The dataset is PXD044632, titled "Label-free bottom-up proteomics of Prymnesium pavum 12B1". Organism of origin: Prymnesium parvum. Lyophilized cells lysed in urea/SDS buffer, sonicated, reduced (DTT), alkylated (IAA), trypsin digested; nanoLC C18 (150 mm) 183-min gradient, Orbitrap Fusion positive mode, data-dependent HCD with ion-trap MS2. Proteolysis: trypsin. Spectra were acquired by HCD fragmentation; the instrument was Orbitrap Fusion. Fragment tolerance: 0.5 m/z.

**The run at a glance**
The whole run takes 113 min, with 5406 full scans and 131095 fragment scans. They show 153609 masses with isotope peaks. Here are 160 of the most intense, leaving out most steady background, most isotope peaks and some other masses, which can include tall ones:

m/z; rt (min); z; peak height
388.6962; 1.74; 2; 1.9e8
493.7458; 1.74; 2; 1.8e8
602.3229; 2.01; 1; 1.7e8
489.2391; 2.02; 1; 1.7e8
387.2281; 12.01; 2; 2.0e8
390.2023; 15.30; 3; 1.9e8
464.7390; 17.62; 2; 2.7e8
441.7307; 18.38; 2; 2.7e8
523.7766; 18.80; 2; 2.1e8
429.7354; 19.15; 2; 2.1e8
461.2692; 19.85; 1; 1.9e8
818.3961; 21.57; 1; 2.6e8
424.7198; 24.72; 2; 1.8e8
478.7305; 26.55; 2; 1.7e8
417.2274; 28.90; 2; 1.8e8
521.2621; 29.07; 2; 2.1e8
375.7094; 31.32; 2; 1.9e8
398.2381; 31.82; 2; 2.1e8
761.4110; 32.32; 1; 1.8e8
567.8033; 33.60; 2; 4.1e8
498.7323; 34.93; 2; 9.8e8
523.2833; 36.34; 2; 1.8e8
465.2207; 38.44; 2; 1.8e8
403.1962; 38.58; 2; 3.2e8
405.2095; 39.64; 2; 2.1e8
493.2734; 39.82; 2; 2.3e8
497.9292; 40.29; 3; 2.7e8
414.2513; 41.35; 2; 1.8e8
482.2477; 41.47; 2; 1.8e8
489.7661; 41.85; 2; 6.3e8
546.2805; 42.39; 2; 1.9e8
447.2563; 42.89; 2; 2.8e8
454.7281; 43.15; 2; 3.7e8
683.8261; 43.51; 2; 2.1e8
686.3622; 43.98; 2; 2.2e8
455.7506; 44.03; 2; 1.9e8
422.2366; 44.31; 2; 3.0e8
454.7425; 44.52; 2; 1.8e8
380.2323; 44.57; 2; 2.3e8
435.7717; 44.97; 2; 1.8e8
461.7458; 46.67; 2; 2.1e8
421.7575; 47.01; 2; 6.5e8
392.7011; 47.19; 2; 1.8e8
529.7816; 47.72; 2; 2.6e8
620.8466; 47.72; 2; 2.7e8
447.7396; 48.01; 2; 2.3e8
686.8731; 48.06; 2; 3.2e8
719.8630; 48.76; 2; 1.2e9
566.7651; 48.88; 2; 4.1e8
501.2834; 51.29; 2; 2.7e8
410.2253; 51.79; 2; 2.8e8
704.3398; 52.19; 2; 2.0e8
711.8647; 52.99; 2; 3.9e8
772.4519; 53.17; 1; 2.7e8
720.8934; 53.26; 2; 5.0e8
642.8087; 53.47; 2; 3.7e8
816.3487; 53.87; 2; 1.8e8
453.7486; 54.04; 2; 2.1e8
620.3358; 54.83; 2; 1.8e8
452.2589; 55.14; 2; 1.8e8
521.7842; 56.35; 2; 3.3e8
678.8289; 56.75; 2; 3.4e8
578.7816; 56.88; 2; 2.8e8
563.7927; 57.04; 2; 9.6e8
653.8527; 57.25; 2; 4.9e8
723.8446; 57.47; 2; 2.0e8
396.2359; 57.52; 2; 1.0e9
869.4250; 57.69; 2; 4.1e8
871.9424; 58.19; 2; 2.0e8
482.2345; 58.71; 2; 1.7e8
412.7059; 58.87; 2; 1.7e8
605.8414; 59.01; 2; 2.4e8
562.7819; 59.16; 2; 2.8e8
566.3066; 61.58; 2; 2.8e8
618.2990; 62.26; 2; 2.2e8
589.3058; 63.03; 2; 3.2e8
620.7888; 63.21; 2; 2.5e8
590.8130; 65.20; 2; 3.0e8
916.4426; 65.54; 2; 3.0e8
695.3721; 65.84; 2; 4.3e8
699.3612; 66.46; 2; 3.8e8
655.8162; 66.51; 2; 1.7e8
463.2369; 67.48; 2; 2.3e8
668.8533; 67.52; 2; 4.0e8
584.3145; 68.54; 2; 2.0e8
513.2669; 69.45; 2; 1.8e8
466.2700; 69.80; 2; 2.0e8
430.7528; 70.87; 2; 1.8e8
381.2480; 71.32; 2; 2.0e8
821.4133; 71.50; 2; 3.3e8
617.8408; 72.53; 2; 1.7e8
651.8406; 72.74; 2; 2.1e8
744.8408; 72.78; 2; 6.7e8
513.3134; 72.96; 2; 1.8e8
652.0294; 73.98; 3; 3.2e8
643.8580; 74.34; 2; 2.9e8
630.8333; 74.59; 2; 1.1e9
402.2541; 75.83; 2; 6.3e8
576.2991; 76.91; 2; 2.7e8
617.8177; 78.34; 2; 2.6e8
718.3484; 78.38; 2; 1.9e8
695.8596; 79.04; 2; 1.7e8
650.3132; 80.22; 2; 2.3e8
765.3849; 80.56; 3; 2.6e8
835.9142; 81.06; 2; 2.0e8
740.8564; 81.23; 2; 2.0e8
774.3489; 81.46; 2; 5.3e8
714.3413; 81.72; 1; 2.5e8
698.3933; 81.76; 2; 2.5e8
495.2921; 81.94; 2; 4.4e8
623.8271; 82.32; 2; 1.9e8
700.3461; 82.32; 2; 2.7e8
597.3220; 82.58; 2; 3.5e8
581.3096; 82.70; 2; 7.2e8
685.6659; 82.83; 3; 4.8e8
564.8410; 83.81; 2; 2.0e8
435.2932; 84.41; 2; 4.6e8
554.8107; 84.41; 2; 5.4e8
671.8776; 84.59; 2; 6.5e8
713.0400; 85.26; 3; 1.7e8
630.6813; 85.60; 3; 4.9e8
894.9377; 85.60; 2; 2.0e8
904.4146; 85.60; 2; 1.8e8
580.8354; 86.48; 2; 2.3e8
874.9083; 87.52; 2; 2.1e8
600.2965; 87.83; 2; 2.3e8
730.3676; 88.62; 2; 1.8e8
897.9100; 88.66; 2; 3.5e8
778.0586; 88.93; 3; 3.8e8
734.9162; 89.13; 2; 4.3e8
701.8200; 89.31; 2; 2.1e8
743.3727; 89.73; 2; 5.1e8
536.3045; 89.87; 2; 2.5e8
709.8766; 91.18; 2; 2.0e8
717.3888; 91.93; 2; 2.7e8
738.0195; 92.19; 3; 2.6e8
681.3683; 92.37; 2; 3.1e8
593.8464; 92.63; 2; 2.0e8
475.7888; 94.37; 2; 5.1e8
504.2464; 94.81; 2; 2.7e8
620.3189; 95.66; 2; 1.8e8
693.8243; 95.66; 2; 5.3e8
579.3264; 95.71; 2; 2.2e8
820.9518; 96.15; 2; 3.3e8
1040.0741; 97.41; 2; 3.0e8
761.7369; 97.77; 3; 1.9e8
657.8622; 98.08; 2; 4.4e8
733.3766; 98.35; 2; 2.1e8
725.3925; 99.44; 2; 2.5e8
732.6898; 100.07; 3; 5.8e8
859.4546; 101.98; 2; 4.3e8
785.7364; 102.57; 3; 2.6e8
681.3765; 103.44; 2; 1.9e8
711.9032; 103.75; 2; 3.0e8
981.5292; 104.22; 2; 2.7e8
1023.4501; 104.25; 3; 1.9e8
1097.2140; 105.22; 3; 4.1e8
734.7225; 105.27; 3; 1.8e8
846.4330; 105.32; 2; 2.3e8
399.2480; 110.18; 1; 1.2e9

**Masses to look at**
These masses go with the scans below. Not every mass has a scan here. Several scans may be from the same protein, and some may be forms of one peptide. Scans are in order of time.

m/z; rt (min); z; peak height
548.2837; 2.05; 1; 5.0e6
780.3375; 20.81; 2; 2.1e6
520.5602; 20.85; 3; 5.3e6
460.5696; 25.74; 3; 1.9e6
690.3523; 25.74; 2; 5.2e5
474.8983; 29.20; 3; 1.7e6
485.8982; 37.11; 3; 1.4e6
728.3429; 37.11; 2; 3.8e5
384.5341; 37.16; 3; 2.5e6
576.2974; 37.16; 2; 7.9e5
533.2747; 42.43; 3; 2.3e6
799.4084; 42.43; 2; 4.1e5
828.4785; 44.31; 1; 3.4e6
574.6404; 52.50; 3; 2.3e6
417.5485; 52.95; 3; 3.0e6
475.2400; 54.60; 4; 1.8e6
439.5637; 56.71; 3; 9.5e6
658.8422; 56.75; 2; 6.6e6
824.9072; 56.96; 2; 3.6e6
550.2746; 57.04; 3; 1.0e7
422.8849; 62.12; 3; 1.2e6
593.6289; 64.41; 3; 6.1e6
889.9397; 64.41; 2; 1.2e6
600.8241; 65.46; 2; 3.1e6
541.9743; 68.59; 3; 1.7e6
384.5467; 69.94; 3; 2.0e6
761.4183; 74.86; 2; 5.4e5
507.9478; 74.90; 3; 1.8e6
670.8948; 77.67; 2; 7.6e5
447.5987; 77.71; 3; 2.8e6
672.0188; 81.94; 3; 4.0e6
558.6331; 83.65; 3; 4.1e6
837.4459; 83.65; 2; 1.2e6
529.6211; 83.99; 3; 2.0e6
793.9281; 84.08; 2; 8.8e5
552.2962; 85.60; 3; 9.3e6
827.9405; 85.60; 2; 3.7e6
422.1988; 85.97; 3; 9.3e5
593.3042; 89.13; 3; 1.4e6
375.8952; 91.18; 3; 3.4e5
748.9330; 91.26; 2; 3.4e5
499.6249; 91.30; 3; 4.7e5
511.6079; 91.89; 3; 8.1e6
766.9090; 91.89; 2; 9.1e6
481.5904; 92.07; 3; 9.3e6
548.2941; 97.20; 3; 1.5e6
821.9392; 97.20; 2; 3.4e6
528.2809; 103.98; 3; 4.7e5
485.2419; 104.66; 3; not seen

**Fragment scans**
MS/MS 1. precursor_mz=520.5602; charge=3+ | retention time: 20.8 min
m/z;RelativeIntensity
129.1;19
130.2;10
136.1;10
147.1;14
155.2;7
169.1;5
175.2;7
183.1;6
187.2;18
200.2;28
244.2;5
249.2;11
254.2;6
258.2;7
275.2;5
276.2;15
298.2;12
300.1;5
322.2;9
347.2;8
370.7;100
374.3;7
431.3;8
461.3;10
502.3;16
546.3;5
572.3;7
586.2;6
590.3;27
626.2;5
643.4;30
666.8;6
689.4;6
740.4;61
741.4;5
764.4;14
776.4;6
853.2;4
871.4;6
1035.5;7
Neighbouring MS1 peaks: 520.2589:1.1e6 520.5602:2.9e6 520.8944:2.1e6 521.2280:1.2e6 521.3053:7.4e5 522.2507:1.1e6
Candidate: NIC[Carbamidomethyl]HGSDSVENAEK (very strong)
Fragment annotation: y1-H2O 129.1, y1 147.1, a2 200.2, y2-H2O 258.2, y2 276.2, y3 347.2, y4 461.3, y5-H2O 572.3, y5 590.3, y12 2+ 666.8, y6 689.4, y7 776.4, b8 871.4, y10 1035.5

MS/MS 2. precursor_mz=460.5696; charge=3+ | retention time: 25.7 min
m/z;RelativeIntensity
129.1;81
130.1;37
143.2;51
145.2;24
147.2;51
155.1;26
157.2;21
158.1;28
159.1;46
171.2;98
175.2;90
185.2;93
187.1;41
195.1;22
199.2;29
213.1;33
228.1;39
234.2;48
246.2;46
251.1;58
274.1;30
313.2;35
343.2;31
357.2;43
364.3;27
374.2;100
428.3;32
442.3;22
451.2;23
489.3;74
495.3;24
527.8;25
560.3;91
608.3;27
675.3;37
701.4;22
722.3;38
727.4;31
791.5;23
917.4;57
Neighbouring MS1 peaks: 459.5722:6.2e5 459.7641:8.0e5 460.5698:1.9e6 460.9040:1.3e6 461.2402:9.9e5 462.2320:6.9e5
Candidate: VLLHGNADADQAR (very strong)
Fragment annotation: y1-H2O 157.2, y1-NH3 158.1, y1 175.2, a2 185.2, b2-H2O 195.1, b2 213.1, y2-H2O 228.1, y2 246.2, y3 374.2, y4 489.3, y10 2+ 527.8, y5 560.3, y6 675.3, y9 917.4

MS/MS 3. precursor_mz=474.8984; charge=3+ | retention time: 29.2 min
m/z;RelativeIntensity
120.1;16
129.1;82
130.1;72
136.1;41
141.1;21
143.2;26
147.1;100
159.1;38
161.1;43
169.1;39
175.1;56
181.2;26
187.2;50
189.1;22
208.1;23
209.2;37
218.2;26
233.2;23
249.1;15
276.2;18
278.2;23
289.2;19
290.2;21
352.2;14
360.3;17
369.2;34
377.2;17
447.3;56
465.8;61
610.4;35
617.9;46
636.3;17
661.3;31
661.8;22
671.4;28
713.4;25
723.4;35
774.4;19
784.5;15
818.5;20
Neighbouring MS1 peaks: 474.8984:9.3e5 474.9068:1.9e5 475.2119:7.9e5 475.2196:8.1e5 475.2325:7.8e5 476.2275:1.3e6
Candidate: TSGESLREPSTMK (strong)
Fragment annotation: y1-H2O 129.1, y1 147.1, a2 161.1, b2 189.1, a3 218.2, y2 278.2, y11 2+ 617.9, y12 2+ 661.3, b7-H2O 713.4

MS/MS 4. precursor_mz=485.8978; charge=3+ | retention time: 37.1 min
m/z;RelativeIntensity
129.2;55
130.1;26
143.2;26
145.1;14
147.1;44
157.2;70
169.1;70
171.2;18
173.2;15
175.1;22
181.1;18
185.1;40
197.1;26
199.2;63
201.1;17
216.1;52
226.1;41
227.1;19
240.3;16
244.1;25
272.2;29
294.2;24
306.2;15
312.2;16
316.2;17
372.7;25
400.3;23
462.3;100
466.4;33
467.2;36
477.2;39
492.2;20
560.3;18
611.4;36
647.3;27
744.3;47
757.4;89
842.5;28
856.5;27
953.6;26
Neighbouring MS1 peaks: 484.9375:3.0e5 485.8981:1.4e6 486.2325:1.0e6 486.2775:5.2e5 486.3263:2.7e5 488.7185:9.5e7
Candidate: NEDGSPVGTHPAFK (very strong)
Fragment annotation: y1-H2O 129.2, y1 147.1, a2 216.1, b2-H2O 226.1, b2 244.1, y2 294.2, y4 462.3, y9 2+ 477.2, y7 757.4, y8 856.5, y9 953.6

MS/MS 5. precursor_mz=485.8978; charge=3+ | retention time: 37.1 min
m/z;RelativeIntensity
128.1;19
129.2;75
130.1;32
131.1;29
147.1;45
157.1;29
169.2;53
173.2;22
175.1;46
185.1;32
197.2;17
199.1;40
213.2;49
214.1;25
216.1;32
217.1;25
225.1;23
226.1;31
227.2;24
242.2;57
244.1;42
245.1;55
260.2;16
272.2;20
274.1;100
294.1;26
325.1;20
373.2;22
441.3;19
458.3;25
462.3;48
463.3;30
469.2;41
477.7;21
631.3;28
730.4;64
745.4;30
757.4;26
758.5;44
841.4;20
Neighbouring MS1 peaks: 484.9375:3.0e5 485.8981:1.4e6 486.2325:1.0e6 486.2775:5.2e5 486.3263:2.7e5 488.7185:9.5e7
The same precursor as scan 4 and at about the same time. Recurring here: scan 4's b2, y1, y2, y4 and y7.
Candidate: NEDGSPVGTHPAFK (strong)
Fragment annotation: y1-H2O 129.2, y1 147.1, a2 216.1, b2-H2O 226.1, b2 244.1, y2 294.1, y4 462.3, y9 2+ 477.7, y7 757.4

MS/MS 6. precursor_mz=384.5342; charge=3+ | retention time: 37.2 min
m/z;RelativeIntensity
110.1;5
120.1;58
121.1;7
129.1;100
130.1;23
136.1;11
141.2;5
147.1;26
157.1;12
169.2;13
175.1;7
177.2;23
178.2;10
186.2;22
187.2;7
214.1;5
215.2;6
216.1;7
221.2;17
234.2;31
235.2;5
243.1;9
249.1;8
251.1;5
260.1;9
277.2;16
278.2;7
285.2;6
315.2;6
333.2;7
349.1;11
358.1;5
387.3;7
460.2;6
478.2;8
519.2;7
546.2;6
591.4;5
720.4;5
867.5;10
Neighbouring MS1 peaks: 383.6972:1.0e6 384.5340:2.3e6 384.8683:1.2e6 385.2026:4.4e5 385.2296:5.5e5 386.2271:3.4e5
Candidate: VGKFELEDSK (very strong)
Fragment annotation: imm F 120.1, a2 or y1-H2O 129.1, y1 147.1, b2 157.1, y3 2+ 175.1, y2-H2O 216.1, y2 234.2, b3 285.2, y3 349.1, y4 478.2, y5 591.4, y6 720.4, y7 867.5

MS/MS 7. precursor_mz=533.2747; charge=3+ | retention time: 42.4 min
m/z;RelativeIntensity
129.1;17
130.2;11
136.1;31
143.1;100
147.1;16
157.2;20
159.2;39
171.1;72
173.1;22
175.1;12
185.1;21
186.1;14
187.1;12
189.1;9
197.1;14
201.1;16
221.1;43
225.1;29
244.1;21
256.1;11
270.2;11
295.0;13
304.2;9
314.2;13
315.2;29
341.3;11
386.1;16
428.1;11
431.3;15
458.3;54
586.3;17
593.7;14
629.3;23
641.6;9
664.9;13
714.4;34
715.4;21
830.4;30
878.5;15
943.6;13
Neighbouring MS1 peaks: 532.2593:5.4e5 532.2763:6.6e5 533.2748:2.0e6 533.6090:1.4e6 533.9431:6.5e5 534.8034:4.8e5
Candidate: AVVAANELDEKPGER (very strong)
Fragment annotation: a2 143.1, y1-H2O 157.2, b2 171.1, y1 175.1, b3 270.2, y2 304.2, y8 3+ 315.2, b4 341.3, y4 458.3, y5 586.3, y10 2+ 593.7, y11 2+ 629.3, y12 2+ 664.9, y13 2+ 714.4, y6 715.4, y7 830.4, y8 943.6

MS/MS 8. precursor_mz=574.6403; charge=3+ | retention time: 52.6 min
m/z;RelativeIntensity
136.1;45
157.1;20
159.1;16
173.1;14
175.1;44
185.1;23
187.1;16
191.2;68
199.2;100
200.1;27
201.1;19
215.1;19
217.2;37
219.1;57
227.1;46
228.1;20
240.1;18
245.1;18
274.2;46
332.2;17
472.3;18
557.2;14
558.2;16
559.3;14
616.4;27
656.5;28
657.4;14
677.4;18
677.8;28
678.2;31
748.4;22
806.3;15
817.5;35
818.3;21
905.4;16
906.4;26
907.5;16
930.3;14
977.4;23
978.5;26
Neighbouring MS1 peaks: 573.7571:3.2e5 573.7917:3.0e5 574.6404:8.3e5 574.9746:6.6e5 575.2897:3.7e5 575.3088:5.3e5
Candidate: LIAAPAAHAASIETTER (strong)
Fragment annotation: y1-H2O 157.1, y1 175.1, b4 2+ 185.1, a2 199.2, b2 227.1, y10 2+ 558.2, y13 2+ 677.8, y6 or y15 2+ 748.4, y8 906.4, y8 iso1 907.5, y9 977.4

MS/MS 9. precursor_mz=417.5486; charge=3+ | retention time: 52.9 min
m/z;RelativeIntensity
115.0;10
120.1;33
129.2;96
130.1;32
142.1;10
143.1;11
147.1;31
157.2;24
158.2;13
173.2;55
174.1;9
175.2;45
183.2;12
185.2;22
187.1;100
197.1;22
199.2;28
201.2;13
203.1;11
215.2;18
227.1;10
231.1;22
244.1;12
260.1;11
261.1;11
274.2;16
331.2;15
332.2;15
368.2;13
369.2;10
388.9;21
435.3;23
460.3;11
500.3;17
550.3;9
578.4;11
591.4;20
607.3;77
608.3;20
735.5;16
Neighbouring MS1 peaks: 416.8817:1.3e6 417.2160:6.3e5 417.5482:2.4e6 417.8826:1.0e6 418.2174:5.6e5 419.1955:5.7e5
Candidate: TIDDAKGDIFR (very strong)
Fragment annotation: imm F 120.1, y1 175.2, a2 187.1, b2 215.2, y6 2+ 368.2, y3 435.3, y4 550.3, y5 607.3, y5 iso1 608.3, y6 735.5

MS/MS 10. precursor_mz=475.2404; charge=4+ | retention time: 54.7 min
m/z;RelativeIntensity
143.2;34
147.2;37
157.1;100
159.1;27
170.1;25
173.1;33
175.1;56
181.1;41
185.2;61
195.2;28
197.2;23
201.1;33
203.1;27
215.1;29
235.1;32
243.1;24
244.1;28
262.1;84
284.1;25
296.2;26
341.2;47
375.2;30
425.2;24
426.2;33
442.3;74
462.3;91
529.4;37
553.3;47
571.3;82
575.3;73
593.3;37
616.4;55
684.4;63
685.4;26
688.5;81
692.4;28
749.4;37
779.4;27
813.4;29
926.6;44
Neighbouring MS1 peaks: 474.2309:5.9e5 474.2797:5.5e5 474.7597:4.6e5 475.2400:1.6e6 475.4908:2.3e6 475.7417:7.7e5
Candidate: LASDNEDKVLEIETGHK (very strong)
Fragment annotation: y1 147.2, a2 157.1, b2 185.2, y2 284.1, y3 341.2, y4-NH3 425.2, y4 442.3, y5 571.3, y6 684.4, y6 iso1 685.4, b14 2+ 779.4, y7 813.4, y8 926.6

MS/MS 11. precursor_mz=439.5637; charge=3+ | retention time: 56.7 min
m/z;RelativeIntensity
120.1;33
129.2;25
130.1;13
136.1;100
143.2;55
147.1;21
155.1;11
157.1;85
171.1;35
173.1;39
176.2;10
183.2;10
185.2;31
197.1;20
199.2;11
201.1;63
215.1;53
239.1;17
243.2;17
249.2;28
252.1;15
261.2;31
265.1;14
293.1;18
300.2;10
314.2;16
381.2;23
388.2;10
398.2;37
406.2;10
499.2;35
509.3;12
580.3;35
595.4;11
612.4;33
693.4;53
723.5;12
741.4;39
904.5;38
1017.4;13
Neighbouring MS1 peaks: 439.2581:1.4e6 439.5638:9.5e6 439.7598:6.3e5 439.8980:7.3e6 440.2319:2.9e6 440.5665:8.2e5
Candidate: VAELYELTHNK (very strong)
Fragment annotation: y1-H2O 129.2, imm Y 136.1, a2 143.2, y1 147.1, b2 171.1, y2-H2O 243.2, y2 261.2, b3 300.2, y3-NH3 381.2, y3 398.2, y4 499.2, y8 2+ 509.3, y5-NH3 595.4, y5 612.4, y6 741.4, y7 904.5, y8 1017.4

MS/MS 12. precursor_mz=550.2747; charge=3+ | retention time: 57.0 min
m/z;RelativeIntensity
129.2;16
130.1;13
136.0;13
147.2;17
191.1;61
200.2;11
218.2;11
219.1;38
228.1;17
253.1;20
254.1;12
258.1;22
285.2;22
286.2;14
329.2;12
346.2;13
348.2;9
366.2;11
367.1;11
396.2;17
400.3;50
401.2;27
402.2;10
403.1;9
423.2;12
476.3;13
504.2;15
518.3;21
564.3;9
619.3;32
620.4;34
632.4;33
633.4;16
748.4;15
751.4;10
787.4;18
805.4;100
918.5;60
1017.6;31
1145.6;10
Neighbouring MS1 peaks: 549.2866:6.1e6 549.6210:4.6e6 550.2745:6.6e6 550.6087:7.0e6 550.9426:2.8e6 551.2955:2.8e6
Candidate: FAEGVQVLGDDGDKAK (very strong)
Fragment annotation: y1-H2O 129.2, y1 147.2, a2 191.1, y2-H2O 200.2, y2 218.2, b2 219.1, y3-NH3 329.2, y3 346.2, b3 348.2, b8 2+ 423.2, a5 476.3, b5 504.2, y5 518.3, y11-H2O 2+ 564.3, b6 632.4, y7 748.4, y15 2+ 751.4, y8-H2O 787.4, y8 805.4, y9 918.5, y10 1017.6, y11 1145.6

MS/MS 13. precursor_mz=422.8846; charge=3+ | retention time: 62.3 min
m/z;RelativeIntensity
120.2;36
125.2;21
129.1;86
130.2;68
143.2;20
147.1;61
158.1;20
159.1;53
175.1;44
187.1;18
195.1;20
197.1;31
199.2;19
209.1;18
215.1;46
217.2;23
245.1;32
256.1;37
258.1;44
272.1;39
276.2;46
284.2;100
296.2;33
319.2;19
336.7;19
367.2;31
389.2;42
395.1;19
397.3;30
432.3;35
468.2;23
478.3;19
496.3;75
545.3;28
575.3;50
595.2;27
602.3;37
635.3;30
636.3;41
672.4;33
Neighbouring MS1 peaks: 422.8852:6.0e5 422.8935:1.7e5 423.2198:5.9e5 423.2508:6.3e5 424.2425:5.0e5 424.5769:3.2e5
Candidate: TGHAEVPWLEK (very strong)
Fragment annotation: y1-H2O 129.1, y1 147.1, y3 2+ 195.1, y2 276.2, b3 296.2, y5 2+ 336.7, b4 367.2, y3 389.2, b5-H2O 478.3, b5 or b9 2+ 496.3, y4 575.3, b6 595.2, y5 672.4

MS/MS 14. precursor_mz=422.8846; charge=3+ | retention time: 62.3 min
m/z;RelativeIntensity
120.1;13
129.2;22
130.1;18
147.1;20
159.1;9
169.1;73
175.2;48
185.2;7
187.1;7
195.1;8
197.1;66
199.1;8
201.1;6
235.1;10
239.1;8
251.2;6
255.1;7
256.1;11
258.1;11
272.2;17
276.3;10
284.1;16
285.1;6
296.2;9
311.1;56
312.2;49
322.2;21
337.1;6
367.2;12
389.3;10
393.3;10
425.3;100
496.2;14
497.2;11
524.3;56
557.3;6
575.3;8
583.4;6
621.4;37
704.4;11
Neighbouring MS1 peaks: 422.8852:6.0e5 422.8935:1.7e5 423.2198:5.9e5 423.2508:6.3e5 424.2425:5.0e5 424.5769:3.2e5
The same precursor as scan 13 and at about the same time. Shared peaks include that scan's b3, b4, y1, y2, y3, y3 2+ and y4.
Candidate: TGHAEVPWLEK (very strong)
Fragment annotation: y1-H2O 129.2, y1 147.1, y3 2+ 195.1, y2-H2O 258.1, y2 276.3, b3 296.2, b4 367.2, y3 389.3, b5 or b9 2+ 496.2, y4-H2O 557.3, y4 575.3, y10 2+ 583.4

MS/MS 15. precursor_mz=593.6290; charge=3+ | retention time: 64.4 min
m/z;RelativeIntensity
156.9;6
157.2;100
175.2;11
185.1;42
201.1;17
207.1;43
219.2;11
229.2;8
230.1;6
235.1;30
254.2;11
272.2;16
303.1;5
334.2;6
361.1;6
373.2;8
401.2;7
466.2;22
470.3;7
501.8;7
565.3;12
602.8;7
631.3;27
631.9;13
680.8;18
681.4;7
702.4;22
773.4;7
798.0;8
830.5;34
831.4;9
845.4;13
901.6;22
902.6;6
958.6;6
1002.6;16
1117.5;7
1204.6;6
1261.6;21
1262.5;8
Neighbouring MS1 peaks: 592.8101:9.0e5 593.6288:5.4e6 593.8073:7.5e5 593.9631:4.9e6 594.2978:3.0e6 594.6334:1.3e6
Candidate: AISFVGSDTAGAHVYQR (very strong)
Fragment annotation: a2 or y1-H2O 157.2, y1 175.2, b2 185.1, b3-H2O 254.2, b3 272.2, y2 303.1, y10 3+ 373.2, b4-H2O 401.2, y3 466.2, y9 2+ 501.8, y4 565.3, y11 2+ 602.8, y12 2+ 631.3, y13 2+ 680.8, y5 702.4, y6 773.4, y15 2+ 798.0, y7 830.5, y7 iso1 831.4, y16-H2O 2+ 845.4, y8 901.6, y8 iso1 902.6, y9 1002.6, y10 1117.5, y11 1204.6, y12 1261.6, y12 iso1 1262.5

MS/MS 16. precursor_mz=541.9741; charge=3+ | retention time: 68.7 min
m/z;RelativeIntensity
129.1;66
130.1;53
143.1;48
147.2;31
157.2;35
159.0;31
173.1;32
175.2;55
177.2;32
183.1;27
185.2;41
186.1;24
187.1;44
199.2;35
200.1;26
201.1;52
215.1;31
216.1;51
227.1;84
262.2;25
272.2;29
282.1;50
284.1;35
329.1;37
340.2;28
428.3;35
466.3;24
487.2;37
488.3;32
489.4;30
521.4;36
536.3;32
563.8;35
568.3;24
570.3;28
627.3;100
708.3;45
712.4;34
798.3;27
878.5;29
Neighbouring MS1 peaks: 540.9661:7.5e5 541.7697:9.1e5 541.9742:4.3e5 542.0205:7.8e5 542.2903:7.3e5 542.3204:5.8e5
Candidate: LSVAPDGSVSLAVRPR (strong)
Fragment annotation: y1-H2O 157.2, a2 173.1, y1 175.2, b2-H2O 183.1, b2 201.1, y2 272.2, y9 3+ 329.1, y3 428.3, y10 2+ 521.4, prec-H2O 3+ 536.3, y11-NH3 2+ or y11-H2O 2+ 570.3, y12 2+ 627.3, y14 2+ 712.4, y7 798.3

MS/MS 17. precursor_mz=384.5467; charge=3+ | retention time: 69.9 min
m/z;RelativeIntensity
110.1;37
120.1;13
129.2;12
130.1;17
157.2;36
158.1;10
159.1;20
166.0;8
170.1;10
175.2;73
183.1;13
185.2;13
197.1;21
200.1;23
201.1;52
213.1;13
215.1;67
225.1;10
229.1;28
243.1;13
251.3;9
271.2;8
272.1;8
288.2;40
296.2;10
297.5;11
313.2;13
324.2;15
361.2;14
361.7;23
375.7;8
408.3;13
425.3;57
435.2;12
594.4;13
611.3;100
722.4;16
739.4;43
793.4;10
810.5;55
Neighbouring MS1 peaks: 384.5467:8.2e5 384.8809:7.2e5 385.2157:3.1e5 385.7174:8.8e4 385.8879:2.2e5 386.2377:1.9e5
Candidate: VELAQWHLR (very strong)
Fragment annotation: imm H 110.1, imm W 159.1, y1 175.2, a2 201.1, y3 2+ 213.1, b2 229.1, b5 2+ or y2-NH3 271.2, y2 288.2, b3-H2O 324.2, y3 425.3, y4 611.3, y5-NH3 722.4, y5 739.4, y6-NH3 793.4, y6 810.5

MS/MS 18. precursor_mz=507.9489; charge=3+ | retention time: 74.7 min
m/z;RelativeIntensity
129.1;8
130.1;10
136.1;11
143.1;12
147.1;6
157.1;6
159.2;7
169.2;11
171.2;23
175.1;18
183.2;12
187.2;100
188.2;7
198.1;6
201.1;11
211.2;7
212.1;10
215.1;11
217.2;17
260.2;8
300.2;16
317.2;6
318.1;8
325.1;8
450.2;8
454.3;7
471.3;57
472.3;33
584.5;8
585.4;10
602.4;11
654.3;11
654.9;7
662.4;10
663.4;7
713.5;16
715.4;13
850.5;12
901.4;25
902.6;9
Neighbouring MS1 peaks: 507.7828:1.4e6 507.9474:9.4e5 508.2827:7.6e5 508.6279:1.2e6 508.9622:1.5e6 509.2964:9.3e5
Candidate: TLGSAELHQLPSLR (very strong)
Fragment annotation: y1-H2O 157.1, y1 175.1, a2 187.2, b2-NH3 198.1, b2 215.1, y4-H2O 454.3, y4 472.3, y5 585.4, y12 2+ or b7-H2O 654.3, y6 713.5, y7 850.5

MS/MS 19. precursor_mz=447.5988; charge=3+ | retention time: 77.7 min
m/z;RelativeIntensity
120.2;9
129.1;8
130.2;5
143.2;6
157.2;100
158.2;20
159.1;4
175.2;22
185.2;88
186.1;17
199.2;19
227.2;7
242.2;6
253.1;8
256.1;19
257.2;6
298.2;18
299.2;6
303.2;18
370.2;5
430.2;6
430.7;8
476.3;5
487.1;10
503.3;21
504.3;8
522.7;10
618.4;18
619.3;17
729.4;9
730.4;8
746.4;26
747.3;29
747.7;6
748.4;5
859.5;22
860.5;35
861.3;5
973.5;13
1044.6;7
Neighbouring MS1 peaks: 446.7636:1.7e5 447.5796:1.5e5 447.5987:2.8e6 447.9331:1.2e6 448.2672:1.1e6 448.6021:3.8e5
Candidate: LALAIIQDAEKR (very strong)
Fragment annotation: a2 or y1-H2O 157.2, y1 175.2, b2 185.2, b3 298.2, y2 303.2, y7 2+ 430.7, y8 2+ 487.1, y4 503.3, y4 iso1 504.3, y9 2+ 522.7, y5 618.4, y6-NH3 729.4, y6 746.4, y7 859.5

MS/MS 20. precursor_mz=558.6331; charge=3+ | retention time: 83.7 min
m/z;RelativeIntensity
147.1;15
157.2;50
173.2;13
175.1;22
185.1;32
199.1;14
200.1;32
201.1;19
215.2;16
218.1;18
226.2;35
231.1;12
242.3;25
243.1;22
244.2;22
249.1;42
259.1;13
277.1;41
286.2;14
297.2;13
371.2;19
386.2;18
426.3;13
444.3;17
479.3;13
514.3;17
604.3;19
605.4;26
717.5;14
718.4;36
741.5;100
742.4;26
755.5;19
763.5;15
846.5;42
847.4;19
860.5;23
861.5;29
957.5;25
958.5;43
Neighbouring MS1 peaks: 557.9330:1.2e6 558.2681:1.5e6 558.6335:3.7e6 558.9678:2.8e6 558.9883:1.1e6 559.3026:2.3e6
Candidate: ISDKLC[Carbamidomethyl]PPGVEIFAK (very strong)
Fragment annotation: y1 147.1, a2 173.2, y2-H2O 200.1, y2 218.1, b4-H2O 426.3, b4 444.3, y9 2+ 479.3, b6 717.5, b14-H2O 2+ 755.5, y7 763.5, y8 860.5, y9 957.5

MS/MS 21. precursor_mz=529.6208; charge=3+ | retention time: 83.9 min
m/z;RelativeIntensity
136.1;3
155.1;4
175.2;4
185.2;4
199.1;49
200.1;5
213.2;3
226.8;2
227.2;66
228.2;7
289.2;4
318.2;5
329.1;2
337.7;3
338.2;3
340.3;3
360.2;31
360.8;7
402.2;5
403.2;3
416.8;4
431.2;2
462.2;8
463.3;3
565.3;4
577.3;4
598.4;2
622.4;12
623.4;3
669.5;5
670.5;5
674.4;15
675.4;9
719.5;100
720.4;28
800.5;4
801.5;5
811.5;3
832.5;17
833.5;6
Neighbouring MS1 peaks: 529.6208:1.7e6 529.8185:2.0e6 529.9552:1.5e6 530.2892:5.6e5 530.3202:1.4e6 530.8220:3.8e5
Candidate: KGSVILAMLPDTGER (strong)
Fragment annotation: y1 175.2, y5 2+ 289.2, y6 2+ 337.7, y4 462.2, y4 iso1 463.3, y5 577.3, b6 598.4, b7 669.5, y6 674.4, b8 800.5

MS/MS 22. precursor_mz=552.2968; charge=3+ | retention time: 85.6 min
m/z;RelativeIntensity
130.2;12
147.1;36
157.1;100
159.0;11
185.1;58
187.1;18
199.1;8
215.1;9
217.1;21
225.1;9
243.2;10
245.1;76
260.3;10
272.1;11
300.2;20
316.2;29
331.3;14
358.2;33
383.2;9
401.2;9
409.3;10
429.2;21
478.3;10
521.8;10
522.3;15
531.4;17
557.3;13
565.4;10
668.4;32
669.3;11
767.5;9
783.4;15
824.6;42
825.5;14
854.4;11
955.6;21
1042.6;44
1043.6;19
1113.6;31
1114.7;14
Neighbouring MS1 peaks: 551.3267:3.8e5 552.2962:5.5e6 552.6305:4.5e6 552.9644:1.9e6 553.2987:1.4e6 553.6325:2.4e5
Candidate: LADELASMGVHSIAIK (very strong)
Fragment annotation: y1-NH3 130.2, y1 147.1, a2 157.1, b2 185.1, b4 2+ 215.1, y2-NH3 243.2, y2 260.3, b3 300.2, y3 331.3, b4 429.2, y9 2+ 478.3, y10 2+ 521.8, y5 531.4, y11 2+ 557.3, y6 668.4, y6 iso1 669.3, y7 767.5, y8 824.6, y8 iso1 825.5, y9 955.6, y10 1042.6, y10 iso1 1043.6, y11 1113.6, y11 iso1 1114.7

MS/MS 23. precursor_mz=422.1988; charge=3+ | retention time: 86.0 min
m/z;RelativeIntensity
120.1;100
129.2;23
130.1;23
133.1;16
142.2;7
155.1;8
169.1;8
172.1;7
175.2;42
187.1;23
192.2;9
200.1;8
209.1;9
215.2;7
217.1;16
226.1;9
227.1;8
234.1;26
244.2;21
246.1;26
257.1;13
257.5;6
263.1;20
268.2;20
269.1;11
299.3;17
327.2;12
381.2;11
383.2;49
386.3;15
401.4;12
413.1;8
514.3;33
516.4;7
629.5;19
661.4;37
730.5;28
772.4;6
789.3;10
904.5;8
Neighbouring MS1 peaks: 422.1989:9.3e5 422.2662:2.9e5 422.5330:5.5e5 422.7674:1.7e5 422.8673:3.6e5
Candidate: NFVDQFMHAR (very strong)
Fragment annotation: imm F 120.1, y1 175.2, y3 2+ 192.2, a2 234.1, y2 246.1, y3 383.2, y4 514.3, y5 661.4, y6-NH3 772.4, y6 789.3, y7 904.5

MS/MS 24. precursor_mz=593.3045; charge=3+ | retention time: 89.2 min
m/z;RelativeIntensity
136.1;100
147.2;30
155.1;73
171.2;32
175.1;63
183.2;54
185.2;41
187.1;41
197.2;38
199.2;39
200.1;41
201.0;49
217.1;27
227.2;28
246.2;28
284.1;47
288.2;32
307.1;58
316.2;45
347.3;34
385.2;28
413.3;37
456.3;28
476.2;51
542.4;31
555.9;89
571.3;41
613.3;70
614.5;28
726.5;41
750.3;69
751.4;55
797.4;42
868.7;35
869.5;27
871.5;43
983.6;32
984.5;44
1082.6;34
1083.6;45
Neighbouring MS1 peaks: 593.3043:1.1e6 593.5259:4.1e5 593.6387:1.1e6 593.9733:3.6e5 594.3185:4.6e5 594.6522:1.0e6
Candidate: LPGEEAVVDAALHETAR (very strong)
Fragment annotation: y1 175.1, a2 183.2, y2 246.2, y5 2+ 307.1, y3 347.3, y4 476.2, y16 3+ 555.9, y5 613.3, y5 iso1 614.5, y6 726.5, y7 797.4, y9 983.6, y10 1082.6

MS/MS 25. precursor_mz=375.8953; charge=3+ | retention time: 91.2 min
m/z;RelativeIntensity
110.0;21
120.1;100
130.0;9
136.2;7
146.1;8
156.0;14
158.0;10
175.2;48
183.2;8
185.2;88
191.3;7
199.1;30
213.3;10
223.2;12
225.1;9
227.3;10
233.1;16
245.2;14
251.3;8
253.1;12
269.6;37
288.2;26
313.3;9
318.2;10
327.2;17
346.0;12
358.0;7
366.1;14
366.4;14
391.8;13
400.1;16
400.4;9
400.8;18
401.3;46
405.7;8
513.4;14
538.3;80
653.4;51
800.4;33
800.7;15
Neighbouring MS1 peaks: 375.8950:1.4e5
Candidate: VLIFDHLLR (very strong)
Fragment annotation: imm H 110.0, imm F 120.1, y1 175.2, a2 185.2, b2 213.3, y4 2+ 269.6, y2 288.2, y5-H2O 2+ 318.2, y5 2+ 327.2, y6-H2O 2+ 391.8, y6 2+ 400.8, y3 401.3, y4 538.3, y5 653.4, y6 800.4

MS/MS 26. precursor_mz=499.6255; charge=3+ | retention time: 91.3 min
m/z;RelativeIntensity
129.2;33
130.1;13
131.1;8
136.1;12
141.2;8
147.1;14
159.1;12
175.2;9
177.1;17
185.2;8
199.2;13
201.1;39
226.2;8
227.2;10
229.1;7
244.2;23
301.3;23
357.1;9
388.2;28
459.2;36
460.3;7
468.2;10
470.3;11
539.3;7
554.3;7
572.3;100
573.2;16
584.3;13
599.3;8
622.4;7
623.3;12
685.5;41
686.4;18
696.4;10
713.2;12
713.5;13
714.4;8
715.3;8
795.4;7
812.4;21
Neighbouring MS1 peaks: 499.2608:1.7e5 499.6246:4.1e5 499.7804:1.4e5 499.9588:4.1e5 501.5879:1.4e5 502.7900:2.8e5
Candidate: DLKLENVLLASGPK (very strong)
Fragment annotation: y1-H2O 129.2, y1 147.1, a2 201.1, y2-H2O 226.2, b2 229.1, y2 244.2, y3 301.3, b3 or b6 2+ 357.1, y4 388.2, y5 459.2, y5 iso1 460.3, b4 470.3, y6-H2O 554.3, y6 572.3, y6 iso1 573.2, b5 599.3, y7 685.5, y7 iso1 686.4, b6-NH3 696.4, b6 713.5, b6 iso1 714.4, b7-NH3 795.4, b7 812.4

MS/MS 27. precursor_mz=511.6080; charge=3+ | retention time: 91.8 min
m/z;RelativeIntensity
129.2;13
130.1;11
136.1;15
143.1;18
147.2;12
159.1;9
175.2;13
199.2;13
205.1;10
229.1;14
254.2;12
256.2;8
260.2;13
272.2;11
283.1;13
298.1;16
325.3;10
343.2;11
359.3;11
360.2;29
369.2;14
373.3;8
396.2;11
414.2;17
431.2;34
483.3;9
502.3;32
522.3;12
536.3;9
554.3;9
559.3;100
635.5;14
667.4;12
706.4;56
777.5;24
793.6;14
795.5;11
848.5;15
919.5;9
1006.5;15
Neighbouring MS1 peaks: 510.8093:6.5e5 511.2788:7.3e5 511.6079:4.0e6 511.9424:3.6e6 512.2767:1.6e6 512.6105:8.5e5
Candidate: AALSALSAAAFGAAGQR (very strong)
Fragment annotation: b2 143.1, y1 175.2, b3 256.2, b4-H2O 325.3, b4 or b8 2+ 343.2, y3 360.2, b5-H2O 396.2, b5 or b10 2+ 414.2, y4 431.2, y5 502.3, y6 559.3, b8-H2O 667.4, y7 706.4, y8 777.5, y9 848.5, y10 919.5, y11 1006.5

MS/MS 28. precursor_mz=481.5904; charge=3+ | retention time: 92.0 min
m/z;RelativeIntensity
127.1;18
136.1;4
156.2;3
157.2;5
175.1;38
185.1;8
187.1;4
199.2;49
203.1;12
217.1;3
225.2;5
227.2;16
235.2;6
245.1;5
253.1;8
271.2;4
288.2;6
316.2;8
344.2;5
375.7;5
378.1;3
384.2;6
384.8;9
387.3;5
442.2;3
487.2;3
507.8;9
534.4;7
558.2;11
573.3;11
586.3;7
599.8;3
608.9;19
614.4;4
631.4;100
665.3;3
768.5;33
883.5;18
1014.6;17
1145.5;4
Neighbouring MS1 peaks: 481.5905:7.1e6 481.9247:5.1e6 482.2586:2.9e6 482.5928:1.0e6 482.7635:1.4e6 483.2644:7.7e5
Candidate: no reliable match

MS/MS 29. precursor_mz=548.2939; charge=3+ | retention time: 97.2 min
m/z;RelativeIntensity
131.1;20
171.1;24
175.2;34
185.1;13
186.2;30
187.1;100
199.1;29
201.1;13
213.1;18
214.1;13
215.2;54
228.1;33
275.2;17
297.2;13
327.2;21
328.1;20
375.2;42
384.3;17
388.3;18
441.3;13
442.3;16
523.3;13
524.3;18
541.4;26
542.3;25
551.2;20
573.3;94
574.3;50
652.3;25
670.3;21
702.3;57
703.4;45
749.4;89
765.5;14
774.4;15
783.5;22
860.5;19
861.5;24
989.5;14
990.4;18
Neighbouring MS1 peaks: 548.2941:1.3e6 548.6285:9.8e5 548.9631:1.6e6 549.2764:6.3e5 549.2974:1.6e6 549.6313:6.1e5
Candidate: TLINVLESAEGQNVR (very strong)
Fragment annotation: y1 175.2, a2 187.1, b2 215.2, y3 388.3, b4 442.3, b5-H2O 523.3, b5-NH3 524.3, b5 541.4, y5 573.3, y6 702.3, b7-H2O 765.5, b7 783.5, y8 860.5, y9 989.5

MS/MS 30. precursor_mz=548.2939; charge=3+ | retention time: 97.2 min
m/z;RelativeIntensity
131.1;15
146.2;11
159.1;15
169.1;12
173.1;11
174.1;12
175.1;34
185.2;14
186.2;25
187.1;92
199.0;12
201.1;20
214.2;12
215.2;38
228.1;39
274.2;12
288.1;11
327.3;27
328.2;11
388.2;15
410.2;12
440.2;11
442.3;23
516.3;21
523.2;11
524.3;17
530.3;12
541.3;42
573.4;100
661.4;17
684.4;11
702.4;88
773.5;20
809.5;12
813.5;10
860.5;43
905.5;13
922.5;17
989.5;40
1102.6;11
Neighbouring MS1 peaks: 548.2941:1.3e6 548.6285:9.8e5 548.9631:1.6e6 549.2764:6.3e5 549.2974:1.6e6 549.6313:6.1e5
The same precursor as scan 29 and at about the same time. Shared peaks include scan 29's b4, b5, y1, y3, y5, y6, y8 and y9.
Candidate: TLINVLESAEGQNVR (very strong)
Fragment annotation: y1 175.1, a2 187.1, b2 215.2, y2 274.2, y3 388.2, b4 442.3, y4 516.3, b5-NH3 524.3, b5 541.3, y5 573.4, y6-H2O 684.4, y6 702.4, y7 773.5, y8 860.5, y9 989.5, y10 1102.6

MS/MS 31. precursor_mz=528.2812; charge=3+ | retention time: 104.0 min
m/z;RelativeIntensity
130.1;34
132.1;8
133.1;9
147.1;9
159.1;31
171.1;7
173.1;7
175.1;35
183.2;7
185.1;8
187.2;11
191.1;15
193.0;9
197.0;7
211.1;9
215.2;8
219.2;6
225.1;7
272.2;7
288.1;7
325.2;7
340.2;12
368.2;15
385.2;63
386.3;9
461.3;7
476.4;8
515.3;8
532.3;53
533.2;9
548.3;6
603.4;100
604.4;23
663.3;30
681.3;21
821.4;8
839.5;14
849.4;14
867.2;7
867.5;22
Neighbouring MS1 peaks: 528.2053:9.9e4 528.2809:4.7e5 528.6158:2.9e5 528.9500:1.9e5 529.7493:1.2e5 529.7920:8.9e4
Candidate: ELVHSDWLAFPLR (very strong)
Fragment annotation: imm W 159.1, y1 175.1, a2 215.2, b2-H2O 225.1, y2 288.1, b3-NH3 325.2, y3-NH3 368.2, y3 385.2, y3 iso1 386.3, b4-H2O 461.3, y4-NH3 515.3, y4 532.3, y4 iso1 533.2, b5-H2O 548.3, y5 603.4, y5 iso1 604.4, b6 681.3, b7-H2O 849.4, b7 867.5

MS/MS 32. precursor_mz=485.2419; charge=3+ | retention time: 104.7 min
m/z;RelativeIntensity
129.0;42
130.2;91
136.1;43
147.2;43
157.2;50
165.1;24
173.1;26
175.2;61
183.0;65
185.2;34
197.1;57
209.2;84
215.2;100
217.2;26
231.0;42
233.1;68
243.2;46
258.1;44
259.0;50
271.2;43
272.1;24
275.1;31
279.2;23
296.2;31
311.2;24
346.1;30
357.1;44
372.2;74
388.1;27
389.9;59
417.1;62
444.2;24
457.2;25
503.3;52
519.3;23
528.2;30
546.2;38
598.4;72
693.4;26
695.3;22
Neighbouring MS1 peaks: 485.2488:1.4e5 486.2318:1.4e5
Candidate: ELFLEEFEAAQK (very strong)
Fragment annotation: y1-H2O 129.0, y1 147.2, a2 215.2, b2 243.2, y2 275.1, y3 346.1, y4 417.1, b4 503.3, b8 2+ 519.3, y5 546.2, y6 693.4

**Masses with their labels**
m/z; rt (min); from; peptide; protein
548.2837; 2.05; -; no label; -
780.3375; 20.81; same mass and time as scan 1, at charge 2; NIC[Carbamidomethyl]HGSDSVENAEK; Nucleoside diphosphate kinase (A0AB34JIY9)
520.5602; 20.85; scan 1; NIC[Carbamidomethyl]HGSDSVENAEK; Nucleoside diphosphate kinase (A0AB34JIY9)
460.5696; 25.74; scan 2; VLLHGNADADQAR; Insulin-degrading enzyme (A0AB34J1H0)
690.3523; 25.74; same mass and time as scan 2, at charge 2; VLLHGNADADQAR; Insulin-degrading enzyme (A0AB34J1H0)
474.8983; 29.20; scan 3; TSGESLREPSTMK; Importin N-terminal domain-containing protein (A0AB34IY86)
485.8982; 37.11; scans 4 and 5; NEDGSPVGTHPAFK; Tryptophan synthase beta chain-like PALP domain-containing protein (A0AB34K5D7)
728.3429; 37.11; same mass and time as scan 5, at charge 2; NEDGSPVGTHPAFK; Tryptophan synthase beta chain-like PALP domain-containing protein (A0AB34K5D7)
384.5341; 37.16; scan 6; VGKFELEDSK; Protein kinase domain-containing protein (A0AB34IL67)
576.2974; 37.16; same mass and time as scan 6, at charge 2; VGKFELEDSK; Protein kinase domain-containing protein (A0AB34IL67)
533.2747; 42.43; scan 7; AVVAANELDEKPGER; Phosphoglycolate phosphatase (A0AB34IXV8)
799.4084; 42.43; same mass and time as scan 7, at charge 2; AVVAANELDEKPGER; Phosphoglycolate phosphatase (A0AB34IXV8)
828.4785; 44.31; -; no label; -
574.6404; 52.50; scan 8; LIAAPAAHAASIETTER; Nucleoporin Nup133/Nup155-like C-terminal domain-containing protein (A0AB34JWT0)
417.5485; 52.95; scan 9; TIDDAKGDIFR; methylmalonate-semialdehyde dehydrogenase (CoA acylating) (A0AB34J4L3)
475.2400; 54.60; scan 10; LASDNEDKVLEIETGHK; Calmodulin (A0AB34JJV4)
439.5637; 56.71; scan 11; VAELYELTHNK; Annexin (A0AB34KEK0)
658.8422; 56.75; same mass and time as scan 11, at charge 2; VAELYELTHNK; Annexin (A0AB34KEK0)
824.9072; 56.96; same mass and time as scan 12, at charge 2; FAEGVQVLGDDGDKAK; EF-hand domain-containing protein (A0AB34JNV8)
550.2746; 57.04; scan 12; FAEGVQVLGDDGDKAK; EF-hand domain-containing protein (A0AB34JNV8)
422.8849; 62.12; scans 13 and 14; TGHAEVPWLEK; Calmodulin (A0AB34JJV4)
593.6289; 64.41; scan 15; AISFVGSDTAGAHVYQR; methylmalonate-semialdehyde dehydrogenase (CoA acylating) (A0AB34J4L3)
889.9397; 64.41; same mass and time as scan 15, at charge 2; AISFVGSDTAGAHVYQR; methylmalonate-semialdehyde dehydrogenase (CoA acylating) (A0AB34J4L3)
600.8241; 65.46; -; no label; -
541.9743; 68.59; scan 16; LSVAPDGSVSLAVRPR; Insulin-degrading enzyme (A0AB34J1H0)
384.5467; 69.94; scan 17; VELAQWHLR; Calmodulin (A0AB34JJV4)
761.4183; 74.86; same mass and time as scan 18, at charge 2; TLGSAELHQLPSLR; Insulin-degrading enzyme (A0AB34J1H0)
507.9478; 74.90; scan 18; TLGSAELHQLPSLR; Insulin-degrading enzyme (A0AB34J1H0)
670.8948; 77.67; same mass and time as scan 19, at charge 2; LALAIIQDAEKR; Tryptophan synthase beta chain-like PALP domain-containing protein (A0AB34K5D7)
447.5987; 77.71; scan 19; LALAIIQDAEKR; Tryptophan synthase beta chain-like PALP domain-containing protein (A0AB34K5D7)
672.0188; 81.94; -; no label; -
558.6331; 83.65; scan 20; ISDKLC[Carbamidomethyl]PPGVEIFAK; Tryptophan synthase beta chain-like PALP domain-containing protein (A0AB34K5D7)
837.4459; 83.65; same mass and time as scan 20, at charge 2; ISDKLC[Carbamidomethyl]PPGVEIFAK; Tryptophan synthase beta chain-like PALP domain-containing protein (A0AB34K5D7)
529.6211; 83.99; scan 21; KGSVILAMLPDTGER; Tryptophan synthase beta chain-like PALP domain-containing protein (A0AB34K5D7)
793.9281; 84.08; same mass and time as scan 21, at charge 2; KGSVILAMLPDTGER; Tryptophan synthase beta chain-like PALP domain-containing protein (A0AB34K5D7)
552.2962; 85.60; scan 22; LADELASMGVHSIAIK; pyruvate carboxylase (A0AB34JG84)
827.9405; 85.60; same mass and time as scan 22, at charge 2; LADELASMGVHSIAIK; pyruvate carboxylase (A0AB34JG84)
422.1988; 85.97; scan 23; NFVDQFMHAR; Major vault protein (A0AB34JZD3)
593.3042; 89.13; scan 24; LPGEEAVVDAALHETAR; Uncharacterized protein (A0AB34ITM8)
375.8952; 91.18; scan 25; VLIFDHLLR; Uncharacterized protein (A0AB34J2V3)
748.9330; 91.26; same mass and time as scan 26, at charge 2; DLKLENVLLASGPK; Protein kinase domain-containing protein (A0AB34IL67)
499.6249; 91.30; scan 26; DLKLENVLLASGPK; Protein kinase domain-containing protein (A0AB34IL67)
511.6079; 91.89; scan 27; AALSALSAAAFGAAGQR; methylmalonate-semialdehyde dehydrogenase (CoA acylating) (A0AB34J4L3)
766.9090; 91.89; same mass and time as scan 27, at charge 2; AALSALSAAAFGAAGQR; methylmalonate-semialdehyde dehydrogenase (CoA acylating) (A0AB34J4L3)
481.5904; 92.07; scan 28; no label; -
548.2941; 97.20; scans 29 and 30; TLINVLESAEGQNVR; AAA+ ATPase domain-containing protein (A0AB34KE80)
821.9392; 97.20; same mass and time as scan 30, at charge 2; TLINVLESAEGQNVR; AAA+ ATPase domain-containing protein (A0AB34KE80)
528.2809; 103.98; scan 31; ELVHSDWLAFPLR; RmlD-like substrate binding domain-containing protein (A0AB34IG50)
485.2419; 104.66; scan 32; ELFLEEFEAAQK; Calmodulin (A0AB34JJV4)

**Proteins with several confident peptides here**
- Scans 2, 16 and 18: 3 peptides of Insulin-degrading enzyme (AB1Y20_006018, A0AB34J1H0). These scans cover residues 203-218, 725-737 and 746-759 of its 1010 residues.
- Scans 4, 5, 19, 20 and 21: 4 peptides of Tryptophan synthase beta chain-like PALP domain-containing protein (AB1Y20_009742, A0AB34K5D7). These scans cover residues 53-67, 81-92, 253-266 and 336-350 of its 390 residues.
- Scans 6 and 26: 2 peptides of Protein kinase domain-containing protein (AB1Y20_013284, A0AB34IL67). These scans cover residues 5-14 and 128-141 of its 354 residues.
- Scans 9, 15 and 27: 3 peptides of methylmalonate-semialdehyde dehydrogenase (CoA acylating) (AB1Y20_006034, A0AB34J4L3). These scans cover residues 129-139, 255-271 and 299-315 of its 532 residues.
- Scans 10, 13, 14, 17 and 32: 4 peptides of Calmodulin (AB1Y20_022751, A0AB34JJV4). These scans cover residues 629-639, 662-673, 1196-1212 and 1222-1230 of its 1780 residues.